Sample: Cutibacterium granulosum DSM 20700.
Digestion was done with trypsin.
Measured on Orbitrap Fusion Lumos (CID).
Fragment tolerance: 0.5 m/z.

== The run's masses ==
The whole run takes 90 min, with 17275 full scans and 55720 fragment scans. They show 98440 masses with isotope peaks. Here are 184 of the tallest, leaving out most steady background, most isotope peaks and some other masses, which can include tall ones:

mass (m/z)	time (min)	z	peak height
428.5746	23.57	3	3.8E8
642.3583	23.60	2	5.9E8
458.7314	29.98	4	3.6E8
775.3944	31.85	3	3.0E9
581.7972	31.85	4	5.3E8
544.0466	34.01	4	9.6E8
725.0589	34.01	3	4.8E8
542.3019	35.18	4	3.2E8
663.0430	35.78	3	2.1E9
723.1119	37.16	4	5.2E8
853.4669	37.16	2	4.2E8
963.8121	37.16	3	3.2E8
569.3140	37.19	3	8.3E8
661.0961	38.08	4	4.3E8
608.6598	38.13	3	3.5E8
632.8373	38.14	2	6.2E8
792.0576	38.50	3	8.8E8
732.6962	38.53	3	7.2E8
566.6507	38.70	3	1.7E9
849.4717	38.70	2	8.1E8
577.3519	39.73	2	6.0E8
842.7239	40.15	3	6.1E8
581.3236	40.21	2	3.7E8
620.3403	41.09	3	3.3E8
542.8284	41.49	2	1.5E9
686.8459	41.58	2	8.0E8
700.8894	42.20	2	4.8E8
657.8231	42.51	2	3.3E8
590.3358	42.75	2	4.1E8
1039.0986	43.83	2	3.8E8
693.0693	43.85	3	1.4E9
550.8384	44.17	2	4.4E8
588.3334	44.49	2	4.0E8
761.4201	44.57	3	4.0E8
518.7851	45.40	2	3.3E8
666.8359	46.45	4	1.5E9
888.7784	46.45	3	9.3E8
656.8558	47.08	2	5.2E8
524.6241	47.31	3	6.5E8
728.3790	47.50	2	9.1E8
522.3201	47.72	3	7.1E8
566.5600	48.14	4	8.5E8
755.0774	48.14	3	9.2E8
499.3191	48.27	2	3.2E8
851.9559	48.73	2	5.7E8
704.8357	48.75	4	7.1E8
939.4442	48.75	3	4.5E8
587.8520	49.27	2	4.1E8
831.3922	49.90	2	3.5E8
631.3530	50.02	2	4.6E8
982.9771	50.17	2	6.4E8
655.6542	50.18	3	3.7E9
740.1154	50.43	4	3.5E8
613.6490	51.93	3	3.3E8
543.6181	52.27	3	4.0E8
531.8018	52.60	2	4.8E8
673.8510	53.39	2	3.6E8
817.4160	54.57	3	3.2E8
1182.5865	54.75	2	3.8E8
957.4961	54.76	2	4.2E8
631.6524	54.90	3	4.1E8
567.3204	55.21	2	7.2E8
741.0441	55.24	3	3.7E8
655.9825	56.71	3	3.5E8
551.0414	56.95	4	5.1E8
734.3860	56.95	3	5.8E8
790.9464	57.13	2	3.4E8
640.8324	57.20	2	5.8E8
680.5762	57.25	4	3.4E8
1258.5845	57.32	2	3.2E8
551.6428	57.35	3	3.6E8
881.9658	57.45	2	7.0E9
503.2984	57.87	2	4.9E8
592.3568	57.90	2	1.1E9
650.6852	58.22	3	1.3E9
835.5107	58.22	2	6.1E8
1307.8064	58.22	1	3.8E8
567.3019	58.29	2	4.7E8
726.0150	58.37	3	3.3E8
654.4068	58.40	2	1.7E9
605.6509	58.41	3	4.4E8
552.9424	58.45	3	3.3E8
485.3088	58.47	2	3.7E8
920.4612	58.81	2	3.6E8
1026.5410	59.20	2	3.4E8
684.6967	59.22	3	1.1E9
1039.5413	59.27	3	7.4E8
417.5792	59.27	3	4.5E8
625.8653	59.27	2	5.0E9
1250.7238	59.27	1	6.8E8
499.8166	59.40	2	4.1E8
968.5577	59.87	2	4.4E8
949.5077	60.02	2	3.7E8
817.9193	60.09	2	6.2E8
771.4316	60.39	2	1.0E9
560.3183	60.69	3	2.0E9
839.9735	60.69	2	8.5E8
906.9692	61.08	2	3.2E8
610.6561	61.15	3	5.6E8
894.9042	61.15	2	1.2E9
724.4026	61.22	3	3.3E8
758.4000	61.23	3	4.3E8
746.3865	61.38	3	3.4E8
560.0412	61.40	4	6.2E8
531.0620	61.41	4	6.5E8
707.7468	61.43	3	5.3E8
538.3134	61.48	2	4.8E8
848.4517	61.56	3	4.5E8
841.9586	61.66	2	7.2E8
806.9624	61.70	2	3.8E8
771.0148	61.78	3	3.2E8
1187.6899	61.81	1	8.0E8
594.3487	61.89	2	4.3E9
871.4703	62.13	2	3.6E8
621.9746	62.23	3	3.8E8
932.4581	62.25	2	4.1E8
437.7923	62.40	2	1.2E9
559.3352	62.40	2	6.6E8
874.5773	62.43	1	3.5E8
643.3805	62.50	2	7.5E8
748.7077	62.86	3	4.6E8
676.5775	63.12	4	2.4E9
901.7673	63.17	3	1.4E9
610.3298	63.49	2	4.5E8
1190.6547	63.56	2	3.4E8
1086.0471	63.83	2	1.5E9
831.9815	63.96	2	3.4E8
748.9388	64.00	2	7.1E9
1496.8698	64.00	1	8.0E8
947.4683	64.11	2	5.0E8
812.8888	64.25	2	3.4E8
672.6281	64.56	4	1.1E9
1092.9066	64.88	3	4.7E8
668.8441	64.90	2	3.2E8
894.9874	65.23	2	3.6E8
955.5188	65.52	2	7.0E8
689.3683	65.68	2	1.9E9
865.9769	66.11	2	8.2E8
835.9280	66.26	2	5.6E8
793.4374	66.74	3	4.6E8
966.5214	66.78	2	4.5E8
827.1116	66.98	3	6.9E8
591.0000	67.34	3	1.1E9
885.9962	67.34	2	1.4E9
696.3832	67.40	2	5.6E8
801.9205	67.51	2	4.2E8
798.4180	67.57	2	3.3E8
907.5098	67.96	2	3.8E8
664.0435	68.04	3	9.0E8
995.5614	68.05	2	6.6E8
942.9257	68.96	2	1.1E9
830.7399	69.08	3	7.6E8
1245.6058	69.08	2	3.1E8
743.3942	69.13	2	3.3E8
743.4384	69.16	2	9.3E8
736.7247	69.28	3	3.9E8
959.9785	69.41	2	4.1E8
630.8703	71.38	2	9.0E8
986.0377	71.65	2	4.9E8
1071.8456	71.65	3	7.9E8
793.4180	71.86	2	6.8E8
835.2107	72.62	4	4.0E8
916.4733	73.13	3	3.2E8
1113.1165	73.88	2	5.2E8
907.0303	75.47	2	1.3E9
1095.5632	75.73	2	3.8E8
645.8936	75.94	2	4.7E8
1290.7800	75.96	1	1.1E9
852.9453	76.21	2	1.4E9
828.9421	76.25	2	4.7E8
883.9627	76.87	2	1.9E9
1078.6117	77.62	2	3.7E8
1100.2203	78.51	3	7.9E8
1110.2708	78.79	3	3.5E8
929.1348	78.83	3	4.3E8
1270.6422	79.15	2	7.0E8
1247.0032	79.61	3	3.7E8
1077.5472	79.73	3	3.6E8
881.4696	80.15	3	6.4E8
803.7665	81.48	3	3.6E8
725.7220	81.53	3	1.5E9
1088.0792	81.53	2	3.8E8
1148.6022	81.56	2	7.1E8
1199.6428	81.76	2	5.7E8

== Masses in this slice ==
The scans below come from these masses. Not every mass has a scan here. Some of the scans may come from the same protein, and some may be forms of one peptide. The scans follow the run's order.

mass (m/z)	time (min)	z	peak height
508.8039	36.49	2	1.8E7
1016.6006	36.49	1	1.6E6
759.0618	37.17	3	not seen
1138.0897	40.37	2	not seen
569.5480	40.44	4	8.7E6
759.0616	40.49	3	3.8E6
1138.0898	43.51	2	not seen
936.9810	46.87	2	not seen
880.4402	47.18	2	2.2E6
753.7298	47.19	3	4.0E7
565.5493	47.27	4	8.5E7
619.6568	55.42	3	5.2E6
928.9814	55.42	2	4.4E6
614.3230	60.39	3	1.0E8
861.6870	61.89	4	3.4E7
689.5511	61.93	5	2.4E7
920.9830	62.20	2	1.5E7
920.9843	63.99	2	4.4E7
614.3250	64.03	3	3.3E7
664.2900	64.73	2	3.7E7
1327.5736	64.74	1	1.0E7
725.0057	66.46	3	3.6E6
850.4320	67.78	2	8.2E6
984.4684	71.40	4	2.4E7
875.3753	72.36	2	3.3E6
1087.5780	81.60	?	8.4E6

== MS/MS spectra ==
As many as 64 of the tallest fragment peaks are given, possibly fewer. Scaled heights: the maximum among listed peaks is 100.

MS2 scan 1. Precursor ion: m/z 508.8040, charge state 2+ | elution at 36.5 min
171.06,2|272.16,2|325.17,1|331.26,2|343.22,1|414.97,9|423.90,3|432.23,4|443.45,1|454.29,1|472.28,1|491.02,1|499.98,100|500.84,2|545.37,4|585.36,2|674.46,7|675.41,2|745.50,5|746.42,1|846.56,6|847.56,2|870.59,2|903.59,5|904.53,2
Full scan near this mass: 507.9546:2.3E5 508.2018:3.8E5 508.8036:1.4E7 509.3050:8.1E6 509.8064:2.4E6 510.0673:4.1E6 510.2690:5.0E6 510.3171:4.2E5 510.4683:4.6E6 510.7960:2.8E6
Best candidate: IGTAEITALK, 99%
Assigned peaks: 272.16 is b3; 331.26 is y3; 343.22 is b4; 414.97 is y8-H2O++; 423.90 is y8++; 432.23 is y4; 454.29 is b5-H2O; 472.28 is b5; 499.98 is parent-H2O++; 545.37 is y5; 585.36 is b6; 674.46 is y6; 675.41 is y6 13C; 745.50 is y7; 746.42 is y7 13C; 846.56 is y8; 847.56 is y8 13C; 903.59 is y9; 904.53 is y9 13C

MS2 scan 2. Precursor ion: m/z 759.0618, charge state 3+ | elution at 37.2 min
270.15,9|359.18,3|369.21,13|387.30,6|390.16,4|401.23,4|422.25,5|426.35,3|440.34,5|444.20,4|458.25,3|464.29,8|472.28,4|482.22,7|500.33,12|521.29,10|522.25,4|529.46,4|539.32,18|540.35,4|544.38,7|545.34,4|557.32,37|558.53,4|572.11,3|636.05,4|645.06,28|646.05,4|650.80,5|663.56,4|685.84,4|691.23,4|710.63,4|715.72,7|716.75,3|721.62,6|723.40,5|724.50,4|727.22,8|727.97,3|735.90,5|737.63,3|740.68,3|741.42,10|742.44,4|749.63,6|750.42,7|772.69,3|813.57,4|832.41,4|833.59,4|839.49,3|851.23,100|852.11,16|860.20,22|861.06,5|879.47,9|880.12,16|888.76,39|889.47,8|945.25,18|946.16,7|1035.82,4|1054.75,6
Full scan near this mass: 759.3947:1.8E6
Best candidate: VSTVIGWPM[Oxidation]PHLQGSASVHGAK, 85%; VSTVIGW[Oxidation]PMPHLQGSASVHGAK, 5%
The site of the modification is ambiguous.
Assigned peaks (top candidate): 270.15 is b3-H2O; 369.21 is b4-H2O; 387.30 is b4; 500.33 is b5; 539.32 is b6-H2O; 540.35 is b6-H2O 13C; 557.32 is b6; 645.06 is y13++; 813.57 is y9; 839.49 is b16++; 851.23 is y16-H2O++; 860.20 is y16++; 879.47 is y17-H2O++; 888.76 is y17++; 945.25 is y18++

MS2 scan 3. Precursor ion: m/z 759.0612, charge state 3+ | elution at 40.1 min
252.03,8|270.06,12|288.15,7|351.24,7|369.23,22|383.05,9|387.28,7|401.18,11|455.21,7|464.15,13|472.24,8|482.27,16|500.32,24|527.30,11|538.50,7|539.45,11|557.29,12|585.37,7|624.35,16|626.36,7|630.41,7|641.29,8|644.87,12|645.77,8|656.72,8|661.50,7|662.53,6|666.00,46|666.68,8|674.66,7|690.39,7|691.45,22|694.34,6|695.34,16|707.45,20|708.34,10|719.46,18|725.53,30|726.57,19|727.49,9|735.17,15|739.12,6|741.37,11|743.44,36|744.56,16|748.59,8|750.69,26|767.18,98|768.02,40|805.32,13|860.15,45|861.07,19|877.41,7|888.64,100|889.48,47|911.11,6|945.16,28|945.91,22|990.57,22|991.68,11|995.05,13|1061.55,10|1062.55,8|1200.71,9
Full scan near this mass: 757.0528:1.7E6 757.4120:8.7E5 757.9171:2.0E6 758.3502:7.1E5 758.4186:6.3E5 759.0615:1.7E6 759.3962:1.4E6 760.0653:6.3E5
Same precursor as scan 2, but 3 min later. The peaks in common include scan 2's b4, b5, b6, y13++, y16++, y17++ and y18++.
Best candidate: VSTVIGWPM[Oxidation]PHLQGSASVHGAK, 90%
Assigned peaks: 270.06 is b3-H2O; 288.15 is b3; 369.23 is b4-H2O; 387.28 is b4; 482.27 is b5-H2O; 500.32 is b5; 539.45 is b6-H2O; 557.29 is b6; 630.41 is y18+++; 644.87 is y13++; 725.53 is b7-H2O; 743.44 is b7; 744.56 is b7 13C; 767.18 is y15++; 860.15 is y16++; 888.64 is y17++; 945.16 is y18++

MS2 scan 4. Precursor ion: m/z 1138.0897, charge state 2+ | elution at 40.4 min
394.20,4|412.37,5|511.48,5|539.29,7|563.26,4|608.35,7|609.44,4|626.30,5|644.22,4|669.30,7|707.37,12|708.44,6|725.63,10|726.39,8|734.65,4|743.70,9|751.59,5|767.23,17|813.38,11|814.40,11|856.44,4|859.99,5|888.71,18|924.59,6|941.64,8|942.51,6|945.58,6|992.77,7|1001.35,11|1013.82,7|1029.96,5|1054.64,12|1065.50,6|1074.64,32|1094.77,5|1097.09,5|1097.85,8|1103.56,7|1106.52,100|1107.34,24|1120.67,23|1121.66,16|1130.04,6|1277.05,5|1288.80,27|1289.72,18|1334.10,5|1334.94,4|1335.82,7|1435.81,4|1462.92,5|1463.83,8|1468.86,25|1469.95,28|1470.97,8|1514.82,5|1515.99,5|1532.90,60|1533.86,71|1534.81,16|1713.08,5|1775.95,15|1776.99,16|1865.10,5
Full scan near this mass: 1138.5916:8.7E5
The same neutral mass as scan 2, in a different charge state, but 3 min later. Recurring here: scan 2's y9, y16++ and y17++.
Best candidate: VSTVIGWPM[Oxidation]PHLQGSASVHGAK, 99%
Assigned peaks: 412.37 is y4; 511.48 is y5; 539.29 is b6-H2O; 725.63 is b7-H2O; 743.70 is b7; 767.23 is y15++; 813.38 is y9; 859.99 is y16++; 888.71 is y17++; 924.59 is y10-NH3; 941.64 is y10; 1001.35 is b19++; 1054.64 is y11; 1288.80 is y13; 1289.72 is y13 13C; 1435.81 is y14; 1462.92 is b13; 1514.82 is y15-H2O; 1515.99 is y15-H2O 13C; 1532.90 is y15; 1533.86 is y15 13C; 1775.95 is y17; 1776.99 is y17 13C

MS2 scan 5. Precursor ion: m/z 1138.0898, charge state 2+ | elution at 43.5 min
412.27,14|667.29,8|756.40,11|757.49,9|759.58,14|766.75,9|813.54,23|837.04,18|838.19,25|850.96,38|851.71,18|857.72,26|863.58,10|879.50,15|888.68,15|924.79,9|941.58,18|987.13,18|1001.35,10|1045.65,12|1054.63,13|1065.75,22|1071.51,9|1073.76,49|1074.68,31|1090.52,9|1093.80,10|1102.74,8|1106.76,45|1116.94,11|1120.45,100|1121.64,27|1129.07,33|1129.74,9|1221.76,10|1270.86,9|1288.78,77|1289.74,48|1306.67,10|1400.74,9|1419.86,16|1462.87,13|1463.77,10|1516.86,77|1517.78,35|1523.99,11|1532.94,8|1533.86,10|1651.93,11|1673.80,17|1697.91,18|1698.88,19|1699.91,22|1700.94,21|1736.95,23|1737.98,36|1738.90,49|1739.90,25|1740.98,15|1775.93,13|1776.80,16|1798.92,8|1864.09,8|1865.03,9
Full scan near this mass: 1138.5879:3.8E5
Same precursor as scan 4, but 3 min later. Shared peaks include scan 4's y4, y9, y10, y11, y13, y15, y17 and y17++.
Best candidate: VSTVIGWPM[Oxidation]PHLQGSASVHGAK, 70%; VSTVIGW[Oxidation]PMPHLQGSASVHGAK, 20%
The site of the modification is ambiguous.
Assigned peaks (top candidate): 412.27 is y4; 756.40 is y8; 813.54 is y9; 850.96 is y16-H2O++; 888.68 is y17++; 941.58 is y10; 1054.63 is y11; 1129.07 is parent-H2O++; 1221.76 is b11; 1288.78 is y13; 1289.74 is y13 13C; 1462.87 is b13; 1463.77 is b13 13C; 1532.94 is y15; 1775.93 is y17; 1776.80 is y17 13C; 1864.09 is b18; 1865.03 is b18 13C

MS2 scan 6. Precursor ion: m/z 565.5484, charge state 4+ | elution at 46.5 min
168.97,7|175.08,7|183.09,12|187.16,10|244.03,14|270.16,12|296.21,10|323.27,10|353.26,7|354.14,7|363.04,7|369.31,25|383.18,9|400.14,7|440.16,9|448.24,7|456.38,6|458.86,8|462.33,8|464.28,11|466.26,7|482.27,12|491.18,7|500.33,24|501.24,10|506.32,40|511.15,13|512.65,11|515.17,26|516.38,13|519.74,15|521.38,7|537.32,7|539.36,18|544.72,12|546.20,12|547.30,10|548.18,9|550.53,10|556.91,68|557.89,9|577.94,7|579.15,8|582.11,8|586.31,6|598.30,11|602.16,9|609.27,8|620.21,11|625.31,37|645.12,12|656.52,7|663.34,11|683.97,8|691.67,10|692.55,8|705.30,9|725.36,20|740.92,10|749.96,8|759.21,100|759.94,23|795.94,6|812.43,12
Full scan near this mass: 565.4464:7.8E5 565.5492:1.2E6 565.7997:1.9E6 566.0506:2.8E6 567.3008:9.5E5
Compared with scan 3, this peptide measures about 16.00 Da lighter. Recurring here: that scan's b5 and y13++. Shifted by that mass, divided by the ion's charge: scan 3's y15++ to 759.21, y18+++ to 625.31.
Best candidate: VSTVIGWPMPHLQGSASVHGAK, 90%
Assigned peaks: 168.97 is b2-H2O; 187.16 is b2; 482.27 is b5-H2O; 500.33 is b5; 501.24 is b5 13C; 506.32 is y15+++; 511.15 is y5; 598.30 is y6; 625.31 is y18+++; 645.12 is y13++; 725.36 is b7-H2O; 759.21 is y15++; 795.94 is b15++

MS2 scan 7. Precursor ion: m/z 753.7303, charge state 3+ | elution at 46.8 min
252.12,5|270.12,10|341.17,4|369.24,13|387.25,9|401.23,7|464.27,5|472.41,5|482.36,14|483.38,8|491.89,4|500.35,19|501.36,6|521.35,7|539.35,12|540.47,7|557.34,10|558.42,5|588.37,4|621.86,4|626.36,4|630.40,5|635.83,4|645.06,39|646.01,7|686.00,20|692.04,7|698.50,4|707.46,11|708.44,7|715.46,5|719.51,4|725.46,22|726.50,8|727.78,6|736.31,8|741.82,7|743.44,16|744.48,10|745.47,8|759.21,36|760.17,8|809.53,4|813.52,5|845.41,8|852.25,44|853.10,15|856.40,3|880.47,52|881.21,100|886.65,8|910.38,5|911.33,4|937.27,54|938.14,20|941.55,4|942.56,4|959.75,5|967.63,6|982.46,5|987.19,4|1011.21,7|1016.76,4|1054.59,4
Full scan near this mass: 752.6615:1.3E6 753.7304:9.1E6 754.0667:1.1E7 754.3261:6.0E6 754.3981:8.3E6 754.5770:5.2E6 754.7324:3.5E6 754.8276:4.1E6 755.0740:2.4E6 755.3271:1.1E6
The same neutral mass as scan 6, in a different charge state and at about the same time. Recurring here: that scan's b5, y13++ and y15++.
Best candidate: VSTVIGWPMPHLQGSASVHGAK, 90%
Assigned peaks: 270.12 is b3-H2O; 369.24 is b4-H2O; 387.25 is b4; 482.36 is b5-H2O; 500.35 is b5; 501.36 is b5 13C; 539.35 is b6-H2O; 557.34 is b6; 558.42 is b6 13C; 645.06 is y13++; 725.46 is b7-H2O; 726.50 is b7-H2O 13C; 743.44 is b7; 744.48 is b7 13C; 759.21 is y15++; 813.52 is y9; 852.25 is y16++; 880.47 is y17++; 937.27 is y18++; 941.55 is y10; 1054.59 is y11

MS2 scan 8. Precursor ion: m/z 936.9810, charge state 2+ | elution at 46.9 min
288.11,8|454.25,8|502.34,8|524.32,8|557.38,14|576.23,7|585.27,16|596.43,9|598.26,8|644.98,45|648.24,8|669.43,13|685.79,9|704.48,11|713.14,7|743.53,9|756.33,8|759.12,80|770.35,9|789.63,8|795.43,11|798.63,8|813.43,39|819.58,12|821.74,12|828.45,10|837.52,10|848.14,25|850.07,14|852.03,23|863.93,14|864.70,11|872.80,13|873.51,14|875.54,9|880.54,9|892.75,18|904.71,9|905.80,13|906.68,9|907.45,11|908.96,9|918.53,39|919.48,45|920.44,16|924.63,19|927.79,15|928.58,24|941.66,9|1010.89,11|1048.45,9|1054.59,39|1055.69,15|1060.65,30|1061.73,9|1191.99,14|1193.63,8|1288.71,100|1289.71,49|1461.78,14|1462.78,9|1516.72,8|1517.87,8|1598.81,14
Compared with scan 6, the neutral mass is about 386.22 Da lighter. Recurring here: that scan's y6, y13++ and y15++.
Best candidate: IGWPMPHLQGSASVHGAK, 99%
Assigned peaks: 454.25 is b4; 557.38 is a5; 585.27 is b5; 596.43 is y12++; 598.26 is y6; 644.98 is y13++; 669.43 is y7; 756.33 is y8; 759.12 is y15++; 795.43 is y9-H2O; 813.43 is y9; 828.45 is b16++; 852.03 is y16++; 863.93 is b17++; 880.54 is y17++; 1054.59 is y11; 1055.69 is y11 13C; 1060.65 is b9; 1061.73 is b9 13C; 1288.71 is y13; 1289.71 is y13 13C; 1461.78 is b14; 1462.78 is b14 13C; 1516.72 is y15; 1517.87 is y15 13C; 1598.81 is b15

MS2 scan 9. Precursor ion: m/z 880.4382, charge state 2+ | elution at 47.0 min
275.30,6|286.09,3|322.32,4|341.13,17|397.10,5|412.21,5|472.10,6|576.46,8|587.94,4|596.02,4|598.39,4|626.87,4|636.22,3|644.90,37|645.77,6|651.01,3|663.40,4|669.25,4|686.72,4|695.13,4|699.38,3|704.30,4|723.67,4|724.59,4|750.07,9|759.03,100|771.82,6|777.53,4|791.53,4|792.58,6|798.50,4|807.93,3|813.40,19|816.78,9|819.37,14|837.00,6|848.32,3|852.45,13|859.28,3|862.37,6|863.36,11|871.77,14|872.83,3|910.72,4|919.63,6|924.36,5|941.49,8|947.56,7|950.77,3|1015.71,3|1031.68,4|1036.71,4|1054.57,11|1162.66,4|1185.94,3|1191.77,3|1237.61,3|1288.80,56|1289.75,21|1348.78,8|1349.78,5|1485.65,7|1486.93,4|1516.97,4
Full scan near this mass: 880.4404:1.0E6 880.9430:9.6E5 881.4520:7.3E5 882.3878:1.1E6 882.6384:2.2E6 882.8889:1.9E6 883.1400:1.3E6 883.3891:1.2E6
Compared with scan 8, the neutral mass is about 113.09 Da lighter. Shared peaks include scan 8's y6, y7, y9, y11, y13, y13++ and y15++. Moved by the same mass: scan 8's b4 to 341.13 (b3 here), b5 to 472.10 (b4 here), b9 to 947.56 (b8 here), b14 to 1348.78 (b13 here), b15 to 1485.65 (b14 here).
Best candidate: GWPMPHLQGSASVHGAK, 99%
Assigned peaks: 275.30 is y3; 341.13 is b3; 412.21 is y4; 472.10 is b4; 598.39 is y6; 644.90 is y13++; 669.25 is y7; 750.07 is y15-H2O++; 759.03 is y15++; 791.53 is a7; 813.40 is y9; 819.37 is b7; 871.77 is parent-H2O++; 924.36 is y10-NH3; 941.49 is y10; 947.56 is b8; 1054.57 is y11; 1162.66 is b11; 1191.77 is y12; 1288.80 is y13; 1289.75 is y13 13C; 1348.78 is b13; 1349.78 is b13 13C; 1485.65 is b14

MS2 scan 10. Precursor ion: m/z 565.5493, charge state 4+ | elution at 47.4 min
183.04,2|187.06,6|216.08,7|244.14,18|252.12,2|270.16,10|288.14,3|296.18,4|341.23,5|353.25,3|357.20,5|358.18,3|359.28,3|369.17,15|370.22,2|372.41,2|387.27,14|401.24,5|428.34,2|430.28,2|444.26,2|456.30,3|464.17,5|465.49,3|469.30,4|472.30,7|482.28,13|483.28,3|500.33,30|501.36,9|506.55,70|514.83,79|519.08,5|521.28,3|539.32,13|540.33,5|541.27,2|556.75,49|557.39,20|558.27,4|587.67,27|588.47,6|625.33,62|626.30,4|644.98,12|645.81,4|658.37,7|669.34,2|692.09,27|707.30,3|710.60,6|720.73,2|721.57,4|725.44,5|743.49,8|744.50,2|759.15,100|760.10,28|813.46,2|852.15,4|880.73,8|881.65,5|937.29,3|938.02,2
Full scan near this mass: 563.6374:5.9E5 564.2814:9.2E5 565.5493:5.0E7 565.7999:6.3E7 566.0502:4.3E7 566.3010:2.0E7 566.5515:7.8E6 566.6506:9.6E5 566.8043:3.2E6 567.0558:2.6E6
The same neutral mass as scan 7, at another charge. Shared peaks include scan 7's b4, b5, b6, y9, y13++, y15++ and y16++.
Best candidate: VSTVIGWPMPHLQGSASVHGAK, 99%
Assigned peaks: 187.06 is b2; 270.16 is b3-H2O; 288.14 is b3; 369.17 is b4-H2O; 370.22 is b4-H2O 13C; 387.27 is b4; 482.28 is b5-H2O; 483.28 is b5-H2O 13C; 500.33 is b5; 501.36 is b5 13C; 506.55 is y15+++; 539.32 is b6-H2O; 540.33 is b6-H2O 13C; 557.39 is b6; 558.27 is b6 13C; 587.67 is y17+++ or y12-H2O++; 625.33 is y18+++; 644.98 is y13++; 669.34 is y7; 692.09 is y20+++; 710.60 is y14++; 725.44 is b7-H2O; 759.15 is y15++; 813.46 is y9; 852.15 is y16++

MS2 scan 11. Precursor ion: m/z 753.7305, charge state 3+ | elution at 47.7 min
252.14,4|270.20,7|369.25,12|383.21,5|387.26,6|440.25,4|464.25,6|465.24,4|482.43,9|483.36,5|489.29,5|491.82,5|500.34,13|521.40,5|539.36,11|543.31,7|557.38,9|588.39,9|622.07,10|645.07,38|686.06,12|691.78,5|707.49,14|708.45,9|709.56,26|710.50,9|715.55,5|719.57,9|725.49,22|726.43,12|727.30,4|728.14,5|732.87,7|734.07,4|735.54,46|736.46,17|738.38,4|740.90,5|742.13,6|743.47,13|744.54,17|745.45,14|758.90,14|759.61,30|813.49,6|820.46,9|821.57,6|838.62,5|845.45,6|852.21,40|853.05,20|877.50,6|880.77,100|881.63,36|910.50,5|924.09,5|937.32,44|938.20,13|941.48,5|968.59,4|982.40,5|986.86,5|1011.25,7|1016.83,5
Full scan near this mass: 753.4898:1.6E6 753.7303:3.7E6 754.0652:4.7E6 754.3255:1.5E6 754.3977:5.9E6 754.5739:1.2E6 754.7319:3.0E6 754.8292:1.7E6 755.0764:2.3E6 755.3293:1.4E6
Same precursor as scan 7. Shared peaks include that scan's b7, y9, y10, y13++, y15++, y16++, y17++ and y18++.
Best candidate: VSTVIGWPMPHLQGSASVHGAK, 90%
Assigned peaks: 369.25 is b4-H2O; 387.26 is b4; 482.43 is b5-H2O; 500.34 is b5; 539.36 is b6-H2O; 557.38 is b6; 645.07 is y13++; 725.49 is b7-H2O; 726.43 is b7-H2O 13C; 738.38 is y8-H2O; 743.47 is b7; 758.90 is y15++; 813.49 is y9; 852.21 is y16++; 880.77 is y17++; 937.32 is y18++; 941.48 is y10

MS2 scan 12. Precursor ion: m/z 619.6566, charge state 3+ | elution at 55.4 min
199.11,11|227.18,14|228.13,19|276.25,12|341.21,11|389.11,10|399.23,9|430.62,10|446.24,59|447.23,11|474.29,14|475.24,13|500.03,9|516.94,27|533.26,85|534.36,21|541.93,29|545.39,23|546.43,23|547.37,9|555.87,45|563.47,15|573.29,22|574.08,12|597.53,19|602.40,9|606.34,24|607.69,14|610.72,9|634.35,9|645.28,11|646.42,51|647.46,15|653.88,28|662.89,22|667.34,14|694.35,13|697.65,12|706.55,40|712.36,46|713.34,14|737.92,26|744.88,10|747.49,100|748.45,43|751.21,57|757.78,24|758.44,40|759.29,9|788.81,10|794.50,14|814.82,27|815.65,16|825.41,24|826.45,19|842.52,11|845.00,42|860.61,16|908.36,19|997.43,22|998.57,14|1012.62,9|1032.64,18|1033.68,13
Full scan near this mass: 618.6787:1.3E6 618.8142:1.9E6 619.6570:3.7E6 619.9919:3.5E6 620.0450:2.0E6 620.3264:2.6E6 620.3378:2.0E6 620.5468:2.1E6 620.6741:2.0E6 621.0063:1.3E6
Best candidate: EHAM[Oxidation]GGIIN[Deamidated]GITLSGLTR, 95%
Assigned peaks: 276.25 is y2; 389.11 is y3; 446.24 is y4; 447.23 is y4 13C; 516.94 is y10++; 533.26 is y5; 534.36 is y5 13C; 555.87 is b11++; 573.29 is y11++; 606.34 is b12++; 646.42 is y6; 647.46 is y6 13C; 662.89 is b13++; 694.35 is b7-H2O; 706.55 is b14++; 712.36 is b7; 713.34 is b7 13C; 747.49 is y7; 748.45 is y7 13C; 825.41 is b8; 860.61 is y8; 997.43 is b10; 998.57 is b10 13C; 1032.64 is y10; 1033.68 is y10 13C

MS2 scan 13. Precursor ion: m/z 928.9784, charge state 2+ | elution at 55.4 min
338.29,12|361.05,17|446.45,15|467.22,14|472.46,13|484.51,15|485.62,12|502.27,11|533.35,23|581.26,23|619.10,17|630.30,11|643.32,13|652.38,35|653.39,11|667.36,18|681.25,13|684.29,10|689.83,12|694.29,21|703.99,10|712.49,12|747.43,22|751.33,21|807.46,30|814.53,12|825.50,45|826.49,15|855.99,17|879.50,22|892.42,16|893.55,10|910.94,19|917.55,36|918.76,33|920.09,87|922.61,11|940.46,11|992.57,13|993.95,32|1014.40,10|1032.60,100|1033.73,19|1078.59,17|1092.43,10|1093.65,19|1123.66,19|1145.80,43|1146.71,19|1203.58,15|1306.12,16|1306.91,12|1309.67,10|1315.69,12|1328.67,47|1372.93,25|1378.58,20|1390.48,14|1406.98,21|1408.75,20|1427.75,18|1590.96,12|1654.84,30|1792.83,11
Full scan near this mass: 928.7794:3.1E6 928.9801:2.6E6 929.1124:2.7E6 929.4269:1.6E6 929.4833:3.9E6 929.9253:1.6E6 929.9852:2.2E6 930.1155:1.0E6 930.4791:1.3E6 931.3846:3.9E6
The same neutral mass as scan 12, in a different charge state and at about the same time. The peaks in common include that scan's b7, b8, y4, y5, y7 and y10.
Best candidate: EHAM[Oxidation]GGIIN[Deamidated]GITLSGLTR, 99%
Assigned peaks: 338.29 is b3; 446.45 is y4; 467.22 is b4-H2O; 533.35 is y5; 581.26 is b6-H2O; 684.29 is a7; 694.29 is b7-H2O; 712.49 is b7; 747.43 is y7; 807.46 is b8-H2O; 825.50 is b8; 826.49 is b8 13C; 917.55 is y9; 920.09 is parent-H2O++; 940.46 is b9; 1032.60 is y10; 1033.73 is y10 13C; 1145.80 is y11; 1146.71 is y11 13C; 1315.69 is y13; 1372.93 is y14; 1590.96 is y16; 1654.84 is a17

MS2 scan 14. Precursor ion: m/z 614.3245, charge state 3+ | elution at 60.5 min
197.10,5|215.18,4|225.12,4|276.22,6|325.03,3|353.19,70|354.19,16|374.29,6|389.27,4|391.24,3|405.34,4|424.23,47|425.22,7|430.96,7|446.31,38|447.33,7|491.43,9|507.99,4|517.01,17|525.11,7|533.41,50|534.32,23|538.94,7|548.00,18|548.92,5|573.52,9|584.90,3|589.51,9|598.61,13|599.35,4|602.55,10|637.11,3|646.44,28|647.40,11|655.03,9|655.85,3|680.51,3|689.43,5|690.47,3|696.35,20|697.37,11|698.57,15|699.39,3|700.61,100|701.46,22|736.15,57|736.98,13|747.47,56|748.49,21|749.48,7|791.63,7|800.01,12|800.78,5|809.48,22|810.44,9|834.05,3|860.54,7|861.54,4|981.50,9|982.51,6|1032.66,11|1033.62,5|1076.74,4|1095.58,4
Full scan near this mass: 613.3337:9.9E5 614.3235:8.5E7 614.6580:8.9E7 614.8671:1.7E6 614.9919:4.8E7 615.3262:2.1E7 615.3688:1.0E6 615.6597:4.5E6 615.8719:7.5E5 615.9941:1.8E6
Compared with scan 13, the neutral mass is about 15.99 Da lighter. Recurring here: that scan's y4, y5, y7 and y10. Moved by the same mass: that scan's b7 to 696.35, b8 to 809.48.
Best candidate: EHAMGGIIN[Deamidated]GITLSGLTR, 95%
Assigned peaks: 276.22 is y2; 374.29 is y7++; 389.27 is y3; 405.34 is b8++; 430.96 is y8++; 446.31 is y4; 447.33 is y4 13C; 491.43 is b10++; 517.01 is y10++; 533.41 is y5; 534.32 is y5 13C; 548.00 is b11++; 573.52 is y11++; 589.51 is b12-H2O++; 598.61 is b12++; 646.44 is y6; 647.40 is y6 13C; 655.03 is b13++; 689.43 is b14-H2O++; 696.35 is b7; 697.37 is b7 13C; 698.57 is b14++; 747.47 is y7; 748.49 is y7 13C; 809.48 is b8; 810.44 is b8 13C; 834.05 is b17++; 860.54 is y8; 861.54 is y8 13C; 981.50 is b10; 982.51 is b10 13C; 1032.66 is y10; 1033.62 is y10 13C

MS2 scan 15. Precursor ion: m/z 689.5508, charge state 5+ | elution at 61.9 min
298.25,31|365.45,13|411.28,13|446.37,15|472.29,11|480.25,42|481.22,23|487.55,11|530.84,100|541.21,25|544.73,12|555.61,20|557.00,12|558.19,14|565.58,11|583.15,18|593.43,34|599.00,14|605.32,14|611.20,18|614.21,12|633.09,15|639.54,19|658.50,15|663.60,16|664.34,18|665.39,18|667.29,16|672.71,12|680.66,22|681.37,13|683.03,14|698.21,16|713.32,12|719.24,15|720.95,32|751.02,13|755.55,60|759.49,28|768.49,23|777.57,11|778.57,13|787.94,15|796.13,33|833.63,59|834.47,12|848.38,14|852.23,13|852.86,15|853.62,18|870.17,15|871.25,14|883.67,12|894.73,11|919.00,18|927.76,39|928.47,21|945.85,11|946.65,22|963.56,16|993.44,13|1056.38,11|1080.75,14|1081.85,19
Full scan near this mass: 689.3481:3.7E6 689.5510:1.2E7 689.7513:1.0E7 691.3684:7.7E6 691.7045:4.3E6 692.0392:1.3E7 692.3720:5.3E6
Best candidate: IPSIFVWTHDSIGVGEDGPTHQPIEHLAAYR as its M+1 isotope, 95%
Assigned peaks: 298.25 is b3; 411.28 is b4; 480.25 is y4; 593.43 is y5; 599.00 is b10++; 639.54 is b6-H2O; 720.95 is y20+++; 870.17 is b16++; 927.76 is b17++; 1080.75 is y20++; 1081.85 is b9

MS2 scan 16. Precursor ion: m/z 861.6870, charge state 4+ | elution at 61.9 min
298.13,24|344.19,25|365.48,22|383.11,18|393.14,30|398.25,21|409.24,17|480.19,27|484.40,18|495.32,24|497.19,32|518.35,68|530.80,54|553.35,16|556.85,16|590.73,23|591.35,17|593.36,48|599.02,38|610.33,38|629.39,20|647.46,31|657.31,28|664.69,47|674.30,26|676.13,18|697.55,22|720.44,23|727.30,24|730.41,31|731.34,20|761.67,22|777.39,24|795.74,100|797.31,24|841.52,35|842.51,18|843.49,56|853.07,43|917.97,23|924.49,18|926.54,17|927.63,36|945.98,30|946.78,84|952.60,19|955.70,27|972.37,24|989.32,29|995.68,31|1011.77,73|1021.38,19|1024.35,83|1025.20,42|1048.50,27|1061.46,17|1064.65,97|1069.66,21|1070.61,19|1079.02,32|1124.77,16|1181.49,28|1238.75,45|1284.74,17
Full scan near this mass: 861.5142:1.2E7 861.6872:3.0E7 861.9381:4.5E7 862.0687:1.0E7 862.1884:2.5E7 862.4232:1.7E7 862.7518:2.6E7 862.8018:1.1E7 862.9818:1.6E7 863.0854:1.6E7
Best candidate: IPSIFVWTHDSIGVGEDGPTHQPIEHLAAYR as its M+1 isotope, 95%
Assigned peaks: 298.13 is b3; 409.24 is y3; 480.19 is y4; 593.36 is y5; 599.02 is b10++; 629.39 is a6; 657.31 is b6; 727.30 is b13++; 730.41 is y6; 843.49 is b7; 853.07 is y15++; 926.54 is b8-H2O; 927.63 is b17++; 945.98 is y17++; 972.37 is y8; 995.68 is y18++; 1011.77 is y27+++; 1024.35 is y19++; 1069.66 is y9; 1181.49 is y22++

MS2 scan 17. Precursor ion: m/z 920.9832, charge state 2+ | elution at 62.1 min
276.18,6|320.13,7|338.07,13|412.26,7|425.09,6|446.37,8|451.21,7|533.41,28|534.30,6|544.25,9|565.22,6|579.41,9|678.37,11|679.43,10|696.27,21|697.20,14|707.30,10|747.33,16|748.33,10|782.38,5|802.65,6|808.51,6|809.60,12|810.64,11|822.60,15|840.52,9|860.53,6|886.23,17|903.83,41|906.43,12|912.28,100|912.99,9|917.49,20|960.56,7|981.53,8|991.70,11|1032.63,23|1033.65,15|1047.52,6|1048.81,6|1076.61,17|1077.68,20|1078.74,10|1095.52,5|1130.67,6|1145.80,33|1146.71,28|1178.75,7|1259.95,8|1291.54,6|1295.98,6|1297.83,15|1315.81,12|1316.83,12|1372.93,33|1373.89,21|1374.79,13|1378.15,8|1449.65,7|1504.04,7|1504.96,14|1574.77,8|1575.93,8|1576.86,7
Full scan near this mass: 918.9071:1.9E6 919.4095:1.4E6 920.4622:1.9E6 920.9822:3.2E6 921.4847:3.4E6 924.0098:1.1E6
The same neutral mass as scan 14, at another charge, but 2 min later. Shared peaks include that scan's b8, b10, y2, y4, y5, y7, y8 and y10.
Best candidate: EHAMGGIIN[Deamidated]GITLSGLTR, 99%
Assigned peaks: 276.18 is y2; 320.13 is b3-H2O; 338.07 is b3; 446.37 is y4; 451.21 is b4-H2O; 533.41 is y5; 534.30 is y5 13C; 565.22 is b6-H2O; 678.37 is b7-H2O; 696.27 is b7; 747.33 is y7; 748.33 is y7 13C; 809.60 is b8; 860.53 is y8; 906.43 is b9-H2O; 912.28 is parent-H2O++; 917.49 is y9; 981.53 is b10; 1032.63 is y10; 1033.65 is y10 13C; 1076.61 is b11-H2O; 1077.68 is b11-NH3; 1078.74 is b11-NH3 13C; 1145.80 is y11; 1146.71 is y11 13C; 1178.75 is b12-NH3; 1291.54 is b13-NH3; 1297.83 is y13-H2O; 1315.81 is y13; 1316.83 is y13 13C; 1372.93 is y14; 1373.89 is y14 13C; 1504.04 is y15; 1574.77 is y16; 1575.93 is y16 13C

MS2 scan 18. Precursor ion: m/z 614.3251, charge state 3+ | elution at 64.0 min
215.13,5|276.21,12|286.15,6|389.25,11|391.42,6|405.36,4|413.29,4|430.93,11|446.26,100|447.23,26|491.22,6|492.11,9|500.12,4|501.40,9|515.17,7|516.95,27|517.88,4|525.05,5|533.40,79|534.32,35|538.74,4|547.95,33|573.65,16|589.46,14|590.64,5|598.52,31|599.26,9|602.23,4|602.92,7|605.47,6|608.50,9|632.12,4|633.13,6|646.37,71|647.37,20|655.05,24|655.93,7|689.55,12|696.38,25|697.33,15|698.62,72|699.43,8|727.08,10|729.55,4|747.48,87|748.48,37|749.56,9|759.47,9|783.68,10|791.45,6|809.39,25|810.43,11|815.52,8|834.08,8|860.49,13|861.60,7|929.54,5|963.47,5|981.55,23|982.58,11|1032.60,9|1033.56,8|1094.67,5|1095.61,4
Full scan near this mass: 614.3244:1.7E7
Same neutral mass as scan 17, at another charge, but 2 min later. Recurring here: scan 17's b8, b10, y2, y4, y5, y7, y8 and y10.
Best candidate: EHAMGGIIN[Deamidated]GITLSGLTR, 95%
Assigned peaks: 276.21 is y2; 389.25 is y3; 405.36 is b8++; 430.93 is y8++; 446.26 is y4; 447.23 is y4 13C; 491.22 is b10++; 516.95 is y10++; 533.40 is y5; 534.32 is y5 13C; 538.74 is b11-H2O++; 547.95 is b11++; 573.65 is y11++; 589.46 is b12-H2O++; 598.52 is b12++; 608.50 is parent-H2O+++; 646.37 is y6; 647.37 is y6 13C; 655.05 is b13++; 689.55 is b14-H2O++; 696.38 is b7; 698.62 is b14++; 727.08 is b15++; 747.48 is y7; 748.48 is y7 13C; 783.68 is b16++; 791.45 is b8-H2O; 809.39 is b8; 810.43 is b8 13C; 834.08 is b17++; 860.49 is y8; 861.60 is y8 13C; 963.47 is b10-H2O; 981.55 is b10; 982.58 is b10 13C; 1032.60 is y10; 1094.67 is b11; 1095.61 is b11 13C

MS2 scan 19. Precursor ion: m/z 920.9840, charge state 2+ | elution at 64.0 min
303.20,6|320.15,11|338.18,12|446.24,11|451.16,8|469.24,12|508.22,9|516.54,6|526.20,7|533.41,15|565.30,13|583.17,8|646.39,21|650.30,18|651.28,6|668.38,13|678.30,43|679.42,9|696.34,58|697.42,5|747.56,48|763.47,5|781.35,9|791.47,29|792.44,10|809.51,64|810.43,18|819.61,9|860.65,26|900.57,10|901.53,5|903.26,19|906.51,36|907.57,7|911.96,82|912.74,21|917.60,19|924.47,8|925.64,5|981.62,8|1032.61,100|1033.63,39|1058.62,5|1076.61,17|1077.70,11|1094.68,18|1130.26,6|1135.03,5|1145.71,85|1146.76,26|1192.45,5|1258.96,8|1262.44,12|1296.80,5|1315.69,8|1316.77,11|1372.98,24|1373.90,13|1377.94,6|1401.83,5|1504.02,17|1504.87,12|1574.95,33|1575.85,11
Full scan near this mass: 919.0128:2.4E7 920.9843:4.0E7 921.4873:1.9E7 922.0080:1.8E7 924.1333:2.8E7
The same neutral mass as scan 18, at another charge and at about the same time. Recurring here: that scan's b8, b10, b11, y4, y5, y7, y8 and y10.
Best candidate: EHAMGGIIN[Deamidated]GITLSGLTR, 99%
Assigned peaks: 320.15 is b3-H2O; 338.18 is b3; 446.24 is y4; 469.24 is b4; 508.22 is b5-H2O; 526.20 is b5; 533.41 is y5; 565.30 is b6-H2O; 668.38 is a7; 678.30 is b7-H2O or y14-H2O++; 696.34 is b7; 697.42 is b7 13C; 747.56 is y7; 791.47 is b8-H2O; 792.44 is b8-H2O 13C; 809.51 is b8; 810.43 is b8 13C; 860.65 is y8; 900.57 is y9-NH3; 901.53 is y9-NH3 13C; 906.51 is b9-H2O; 911.96 is parent-H2O++; 917.60 is y9; 924.47 is b9; 925.64 is b9 13C; 981.62 is b10; 1032.61 is y10; 1033.63 is y10 13C; 1076.61 is b11-H2O; 1077.70 is b11-H2O 13C; 1094.68 is b11; 1145.71 is y11; 1146.76 is y11 13C; 1258.96 is y12; 1372.98 is y14; 1373.90 is y14 13C; 1377.94 is b14-H2O; 1504.02 is y15; 1504.87 is y15 13C; 1574.95 is y16; 1575.85 is y16 13C

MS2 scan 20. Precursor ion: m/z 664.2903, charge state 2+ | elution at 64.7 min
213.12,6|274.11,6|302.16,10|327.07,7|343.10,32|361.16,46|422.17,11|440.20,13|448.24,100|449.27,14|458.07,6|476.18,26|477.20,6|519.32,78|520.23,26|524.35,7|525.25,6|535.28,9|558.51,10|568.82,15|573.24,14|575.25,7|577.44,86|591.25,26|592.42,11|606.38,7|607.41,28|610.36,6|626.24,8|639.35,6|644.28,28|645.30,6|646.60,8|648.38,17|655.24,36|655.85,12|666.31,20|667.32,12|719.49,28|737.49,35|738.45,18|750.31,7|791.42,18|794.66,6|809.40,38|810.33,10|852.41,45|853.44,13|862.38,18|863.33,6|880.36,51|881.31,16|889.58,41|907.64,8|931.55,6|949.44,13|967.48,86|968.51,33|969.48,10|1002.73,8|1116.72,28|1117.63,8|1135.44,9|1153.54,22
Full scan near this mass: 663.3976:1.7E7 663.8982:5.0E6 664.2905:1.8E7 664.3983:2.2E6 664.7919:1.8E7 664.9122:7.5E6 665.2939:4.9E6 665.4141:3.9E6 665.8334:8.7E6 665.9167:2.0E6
Best candidate: SSWDDAFASWR, 99%
Assigned peaks: 343.10 is b3-H2O or y2-H2O; 361.16 is b3 or y2; 448.24 is y3; 449.27 is y3 13C; 458.07 is b4-H2O; 476.18 is b4; 477.20 is b4 13C; 519.32 is y4; 520.23 is y4 13C; 573.24 is b5-H2O; 577.44 is y9++; 591.25 is b5; 592.42 is b5 13C; 644.28 is b6-H2O; 645.30 is b6-H2O 13C; 648.38 is y5-H2O; 655.24 is parent-H2O++; 666.31 is y5; 737.49 is y6; 738.45 is y6 13C; 791.42 is b7-H2O; 809.40 is b7; 810.33 is b7 13C; 852.41 is y7; 853.44 is y7 13C; 862.38 is b8-H2O; 863.33 is b8-H2O 13C; 880.36 is b8; 881.31 is b8 13C; 949.44 is b9-H2O or y8-H2O; 967.48 is y8; 968.51 is y8 13C; 1135.44 is b10-H2O; 1153.54 is y9 or b10

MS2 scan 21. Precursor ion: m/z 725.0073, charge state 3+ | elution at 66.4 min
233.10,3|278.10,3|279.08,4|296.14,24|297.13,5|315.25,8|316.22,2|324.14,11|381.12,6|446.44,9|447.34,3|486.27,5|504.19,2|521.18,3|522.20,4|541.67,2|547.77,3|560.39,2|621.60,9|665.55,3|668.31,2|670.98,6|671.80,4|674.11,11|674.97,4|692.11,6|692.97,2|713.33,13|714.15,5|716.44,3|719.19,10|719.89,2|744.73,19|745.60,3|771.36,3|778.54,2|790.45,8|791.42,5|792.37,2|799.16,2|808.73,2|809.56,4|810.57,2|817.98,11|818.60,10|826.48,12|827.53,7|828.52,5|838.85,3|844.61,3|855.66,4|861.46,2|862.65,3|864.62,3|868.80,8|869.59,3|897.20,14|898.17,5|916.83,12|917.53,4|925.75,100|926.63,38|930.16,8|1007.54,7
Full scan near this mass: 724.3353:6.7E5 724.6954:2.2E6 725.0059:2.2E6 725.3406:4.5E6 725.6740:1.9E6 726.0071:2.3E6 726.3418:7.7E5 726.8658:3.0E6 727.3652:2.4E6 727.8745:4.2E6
Best candidate: C[Carbamidomethyl]YGGTFFVFSDYMRPAVR, 99%
Assigned peaks: 296.14 is a2; 324.14 is b2; 381.12 is b3; 521.18 is b5-H2O; 547.77 is y9++; 621.60 is y10++; 668.31 is b6-H2O; 670.98 is y11++; 719.19 is parent-H2O+++; 744.73 is y12++; 817.98 is y13++; 868.80 is y14++; 897.20 is y15++; 916.83 is y16-H2O++ or y16-NH3++; 925.75 is y16++; 1007.54 is y8

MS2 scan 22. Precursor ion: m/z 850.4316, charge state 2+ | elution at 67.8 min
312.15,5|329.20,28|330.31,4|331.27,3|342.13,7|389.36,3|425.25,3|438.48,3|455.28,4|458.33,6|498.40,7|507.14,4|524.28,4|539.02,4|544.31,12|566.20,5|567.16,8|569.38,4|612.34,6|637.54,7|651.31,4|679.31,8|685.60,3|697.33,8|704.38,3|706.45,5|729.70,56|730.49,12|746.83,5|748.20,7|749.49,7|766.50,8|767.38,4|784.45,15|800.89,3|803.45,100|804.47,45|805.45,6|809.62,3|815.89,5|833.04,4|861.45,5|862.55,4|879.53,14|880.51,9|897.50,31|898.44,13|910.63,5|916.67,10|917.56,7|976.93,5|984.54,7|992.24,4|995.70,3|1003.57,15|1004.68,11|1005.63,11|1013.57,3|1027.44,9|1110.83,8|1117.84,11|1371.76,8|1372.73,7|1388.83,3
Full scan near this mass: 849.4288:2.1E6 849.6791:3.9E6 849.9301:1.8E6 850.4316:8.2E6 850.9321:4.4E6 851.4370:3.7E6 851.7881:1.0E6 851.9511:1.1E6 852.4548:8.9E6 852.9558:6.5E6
Best candidate: ELPEDLSLPTFEPGR, 99%
Assigned peaks: 329.20 is y3; 458.33 is y4; 566.20 is b5-H2O; 679.31 is b6-H2O; 697.33 is b6; 706.45 is y6; 729.70 is y13++; 766.50 is b7-H2O; 767.38 is b7-H2O 13C; 784.45 is b7; 803.45 is y7; 804.47 is y7 13C; 879.53 is b8-H2O; 880.51 is b8-H2O 13C; 897.50 is b8; 898.44 is b8 13C; 916.67 is y8; 1003.57 is y9; 1004.68 is y9 13C; 1371.76 is b12; 1372.73 is b12 13C

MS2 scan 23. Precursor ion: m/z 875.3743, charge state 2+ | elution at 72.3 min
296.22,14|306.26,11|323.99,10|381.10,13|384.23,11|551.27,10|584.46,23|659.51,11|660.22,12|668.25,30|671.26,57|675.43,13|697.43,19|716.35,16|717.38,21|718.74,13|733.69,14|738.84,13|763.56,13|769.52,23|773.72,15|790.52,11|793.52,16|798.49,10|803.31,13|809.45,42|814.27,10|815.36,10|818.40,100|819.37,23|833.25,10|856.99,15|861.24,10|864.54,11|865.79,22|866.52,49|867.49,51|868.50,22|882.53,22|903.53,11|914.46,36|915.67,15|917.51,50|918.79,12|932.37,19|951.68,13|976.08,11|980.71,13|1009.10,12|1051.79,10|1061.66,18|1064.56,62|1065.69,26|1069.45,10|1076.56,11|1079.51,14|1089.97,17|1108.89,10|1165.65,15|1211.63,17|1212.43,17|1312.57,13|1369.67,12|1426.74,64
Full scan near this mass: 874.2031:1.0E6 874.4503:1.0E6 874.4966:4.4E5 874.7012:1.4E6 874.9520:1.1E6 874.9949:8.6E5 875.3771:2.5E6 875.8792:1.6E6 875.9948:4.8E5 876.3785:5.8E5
Best candidate: C[Carbamidomethyl]YGGTFFVFSDYMR, 99%
Assigned peaks: 296.22 is a2; 306.26 is y2; 381.10 is b3; 584.46 is y4; 668.25 is b6-H2O; 671.26 is y5; 818.40 is y6; 819.37 is y6 13C; 833.25 is b7; 866.52 is parent-H2O++; 914.46 is b8-H2O; 917.51 is y7; 932.37 is b8; 1064.56 is y8; 1065.69 is y8 13C; 1079.51 is b9; 1211.63 is y9; 1312.57 is y10; 1369.67 is y11; 1426.74 is y12

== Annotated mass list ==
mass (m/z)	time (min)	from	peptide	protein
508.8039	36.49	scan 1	IGTAEITALK	Transketolase (A0A9X5LSZ4)
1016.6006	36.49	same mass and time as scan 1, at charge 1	IGTAEITALK	Transketolase (A0A9X5LSZ4)
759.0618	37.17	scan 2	VSTVIGWPM[Oxidation]PHLQGSASVHGAK (site uncertain)	Transketolase (A0A9X5LSZ4)
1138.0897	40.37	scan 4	VSTVIGWPM[Oxidation]PHLQGSASVHGAK	Transketolase (A0A9X5LSZ4)
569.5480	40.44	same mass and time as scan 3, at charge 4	VSTVIGWPM[Oxidation]PHLQGSASVHGAK	Transketolase (A0A9X5LSZ4)
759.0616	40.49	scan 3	VSTVIGWPM[Oxidation]PHLQGSASVHGAK	Transketolase (A0A9X5LSZ4)
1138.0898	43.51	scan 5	VSTVIGWPM[Oxidation]PHLQGSASVHGAK (site uncertain)	Transketolase (A0A9X5LSZ4)
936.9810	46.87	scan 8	IGWPMPHLQGSASVHGAK	Transketolase (A0A9X5LSZ4)
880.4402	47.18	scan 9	GWPMPHLQGSASVHGAK	Transketolase (A0A9X5LSZ4)
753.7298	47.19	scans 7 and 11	VSTVIGWPMPHLQGSASVHGAK	Transketolase (A0A9X5LSZ4)
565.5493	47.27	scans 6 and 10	VSTVIGWPMPHLQGSASVHGAK	Transketolase (A0A9X5LSZ4)
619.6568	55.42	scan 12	EHAM[Oxidation]GGIIN[Deamidated]GITLSGLTR	Transketolase (A0A9X5LSZ4)
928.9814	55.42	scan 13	EHAM[Oxidation]GGIIN[Deamidated]GITLSGLTR	Transketolase (A0A9X5LSZ4)
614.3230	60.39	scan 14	EHAMGGIIN[Deamidated]GITLSGLTR	Transketolase (A0A9X5LSZ4)
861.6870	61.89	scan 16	IPSIFVWTHDSIGVGEDGPTHQPIEHLAAYR as its M+1 isotope	Transketolase (A0A9X5LSZ4)
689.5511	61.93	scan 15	IPSIFVWTHDSIGVGEDGPTHQPIEHLAAYR as its M+1 isotope	Transketolase (A0A9X5LSZ4)
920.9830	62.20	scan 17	EHAMGGIIN[Deamidated]GITLSGLTR	Transketolase (A0A9X5LSZ4)
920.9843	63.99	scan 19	EHAMGGIIN[Deamidated]GITLSGLTR	Transketolase (A0A9X5LSZ4)
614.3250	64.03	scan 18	EHAMGGIIN[Deamidated]GITLSGLTR	Transketolase (A0A9X5LSZ4)
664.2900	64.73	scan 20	SSWDDAFASWR	Transketolase (A0A9X5LSZ4)
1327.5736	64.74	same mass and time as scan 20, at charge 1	SSWDDAFASWR	Transketolase (A0A9X5LSZ4)
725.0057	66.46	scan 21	C[Carbamidomethyl]YGGTFFVFSDYMRPAVR	Transketolase (A0A9X5LSZ4)
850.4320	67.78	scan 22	ELPEDLSLPTFEPGR	Transketolase (A0A9X5LSZ4)
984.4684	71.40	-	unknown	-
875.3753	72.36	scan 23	C[Carbamidomethyl]YGGTFFVFSDYMR	Transketolase (A0A9X5LSZ4)
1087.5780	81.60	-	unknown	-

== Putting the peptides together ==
- Scans 1, 2, 3, 4, 5, 6, 7, 8, 9, 10, 11, 12, 13, 14, 15, 16, 17, 18, 19, 20, 21, 22 and 23: 10 peptides of Transketolase (L860_08060, A0A9X5LSZ4). These scans cover residues 260-291, 324-334, 351-365, 432-467 and 474-504 of its 686 residues.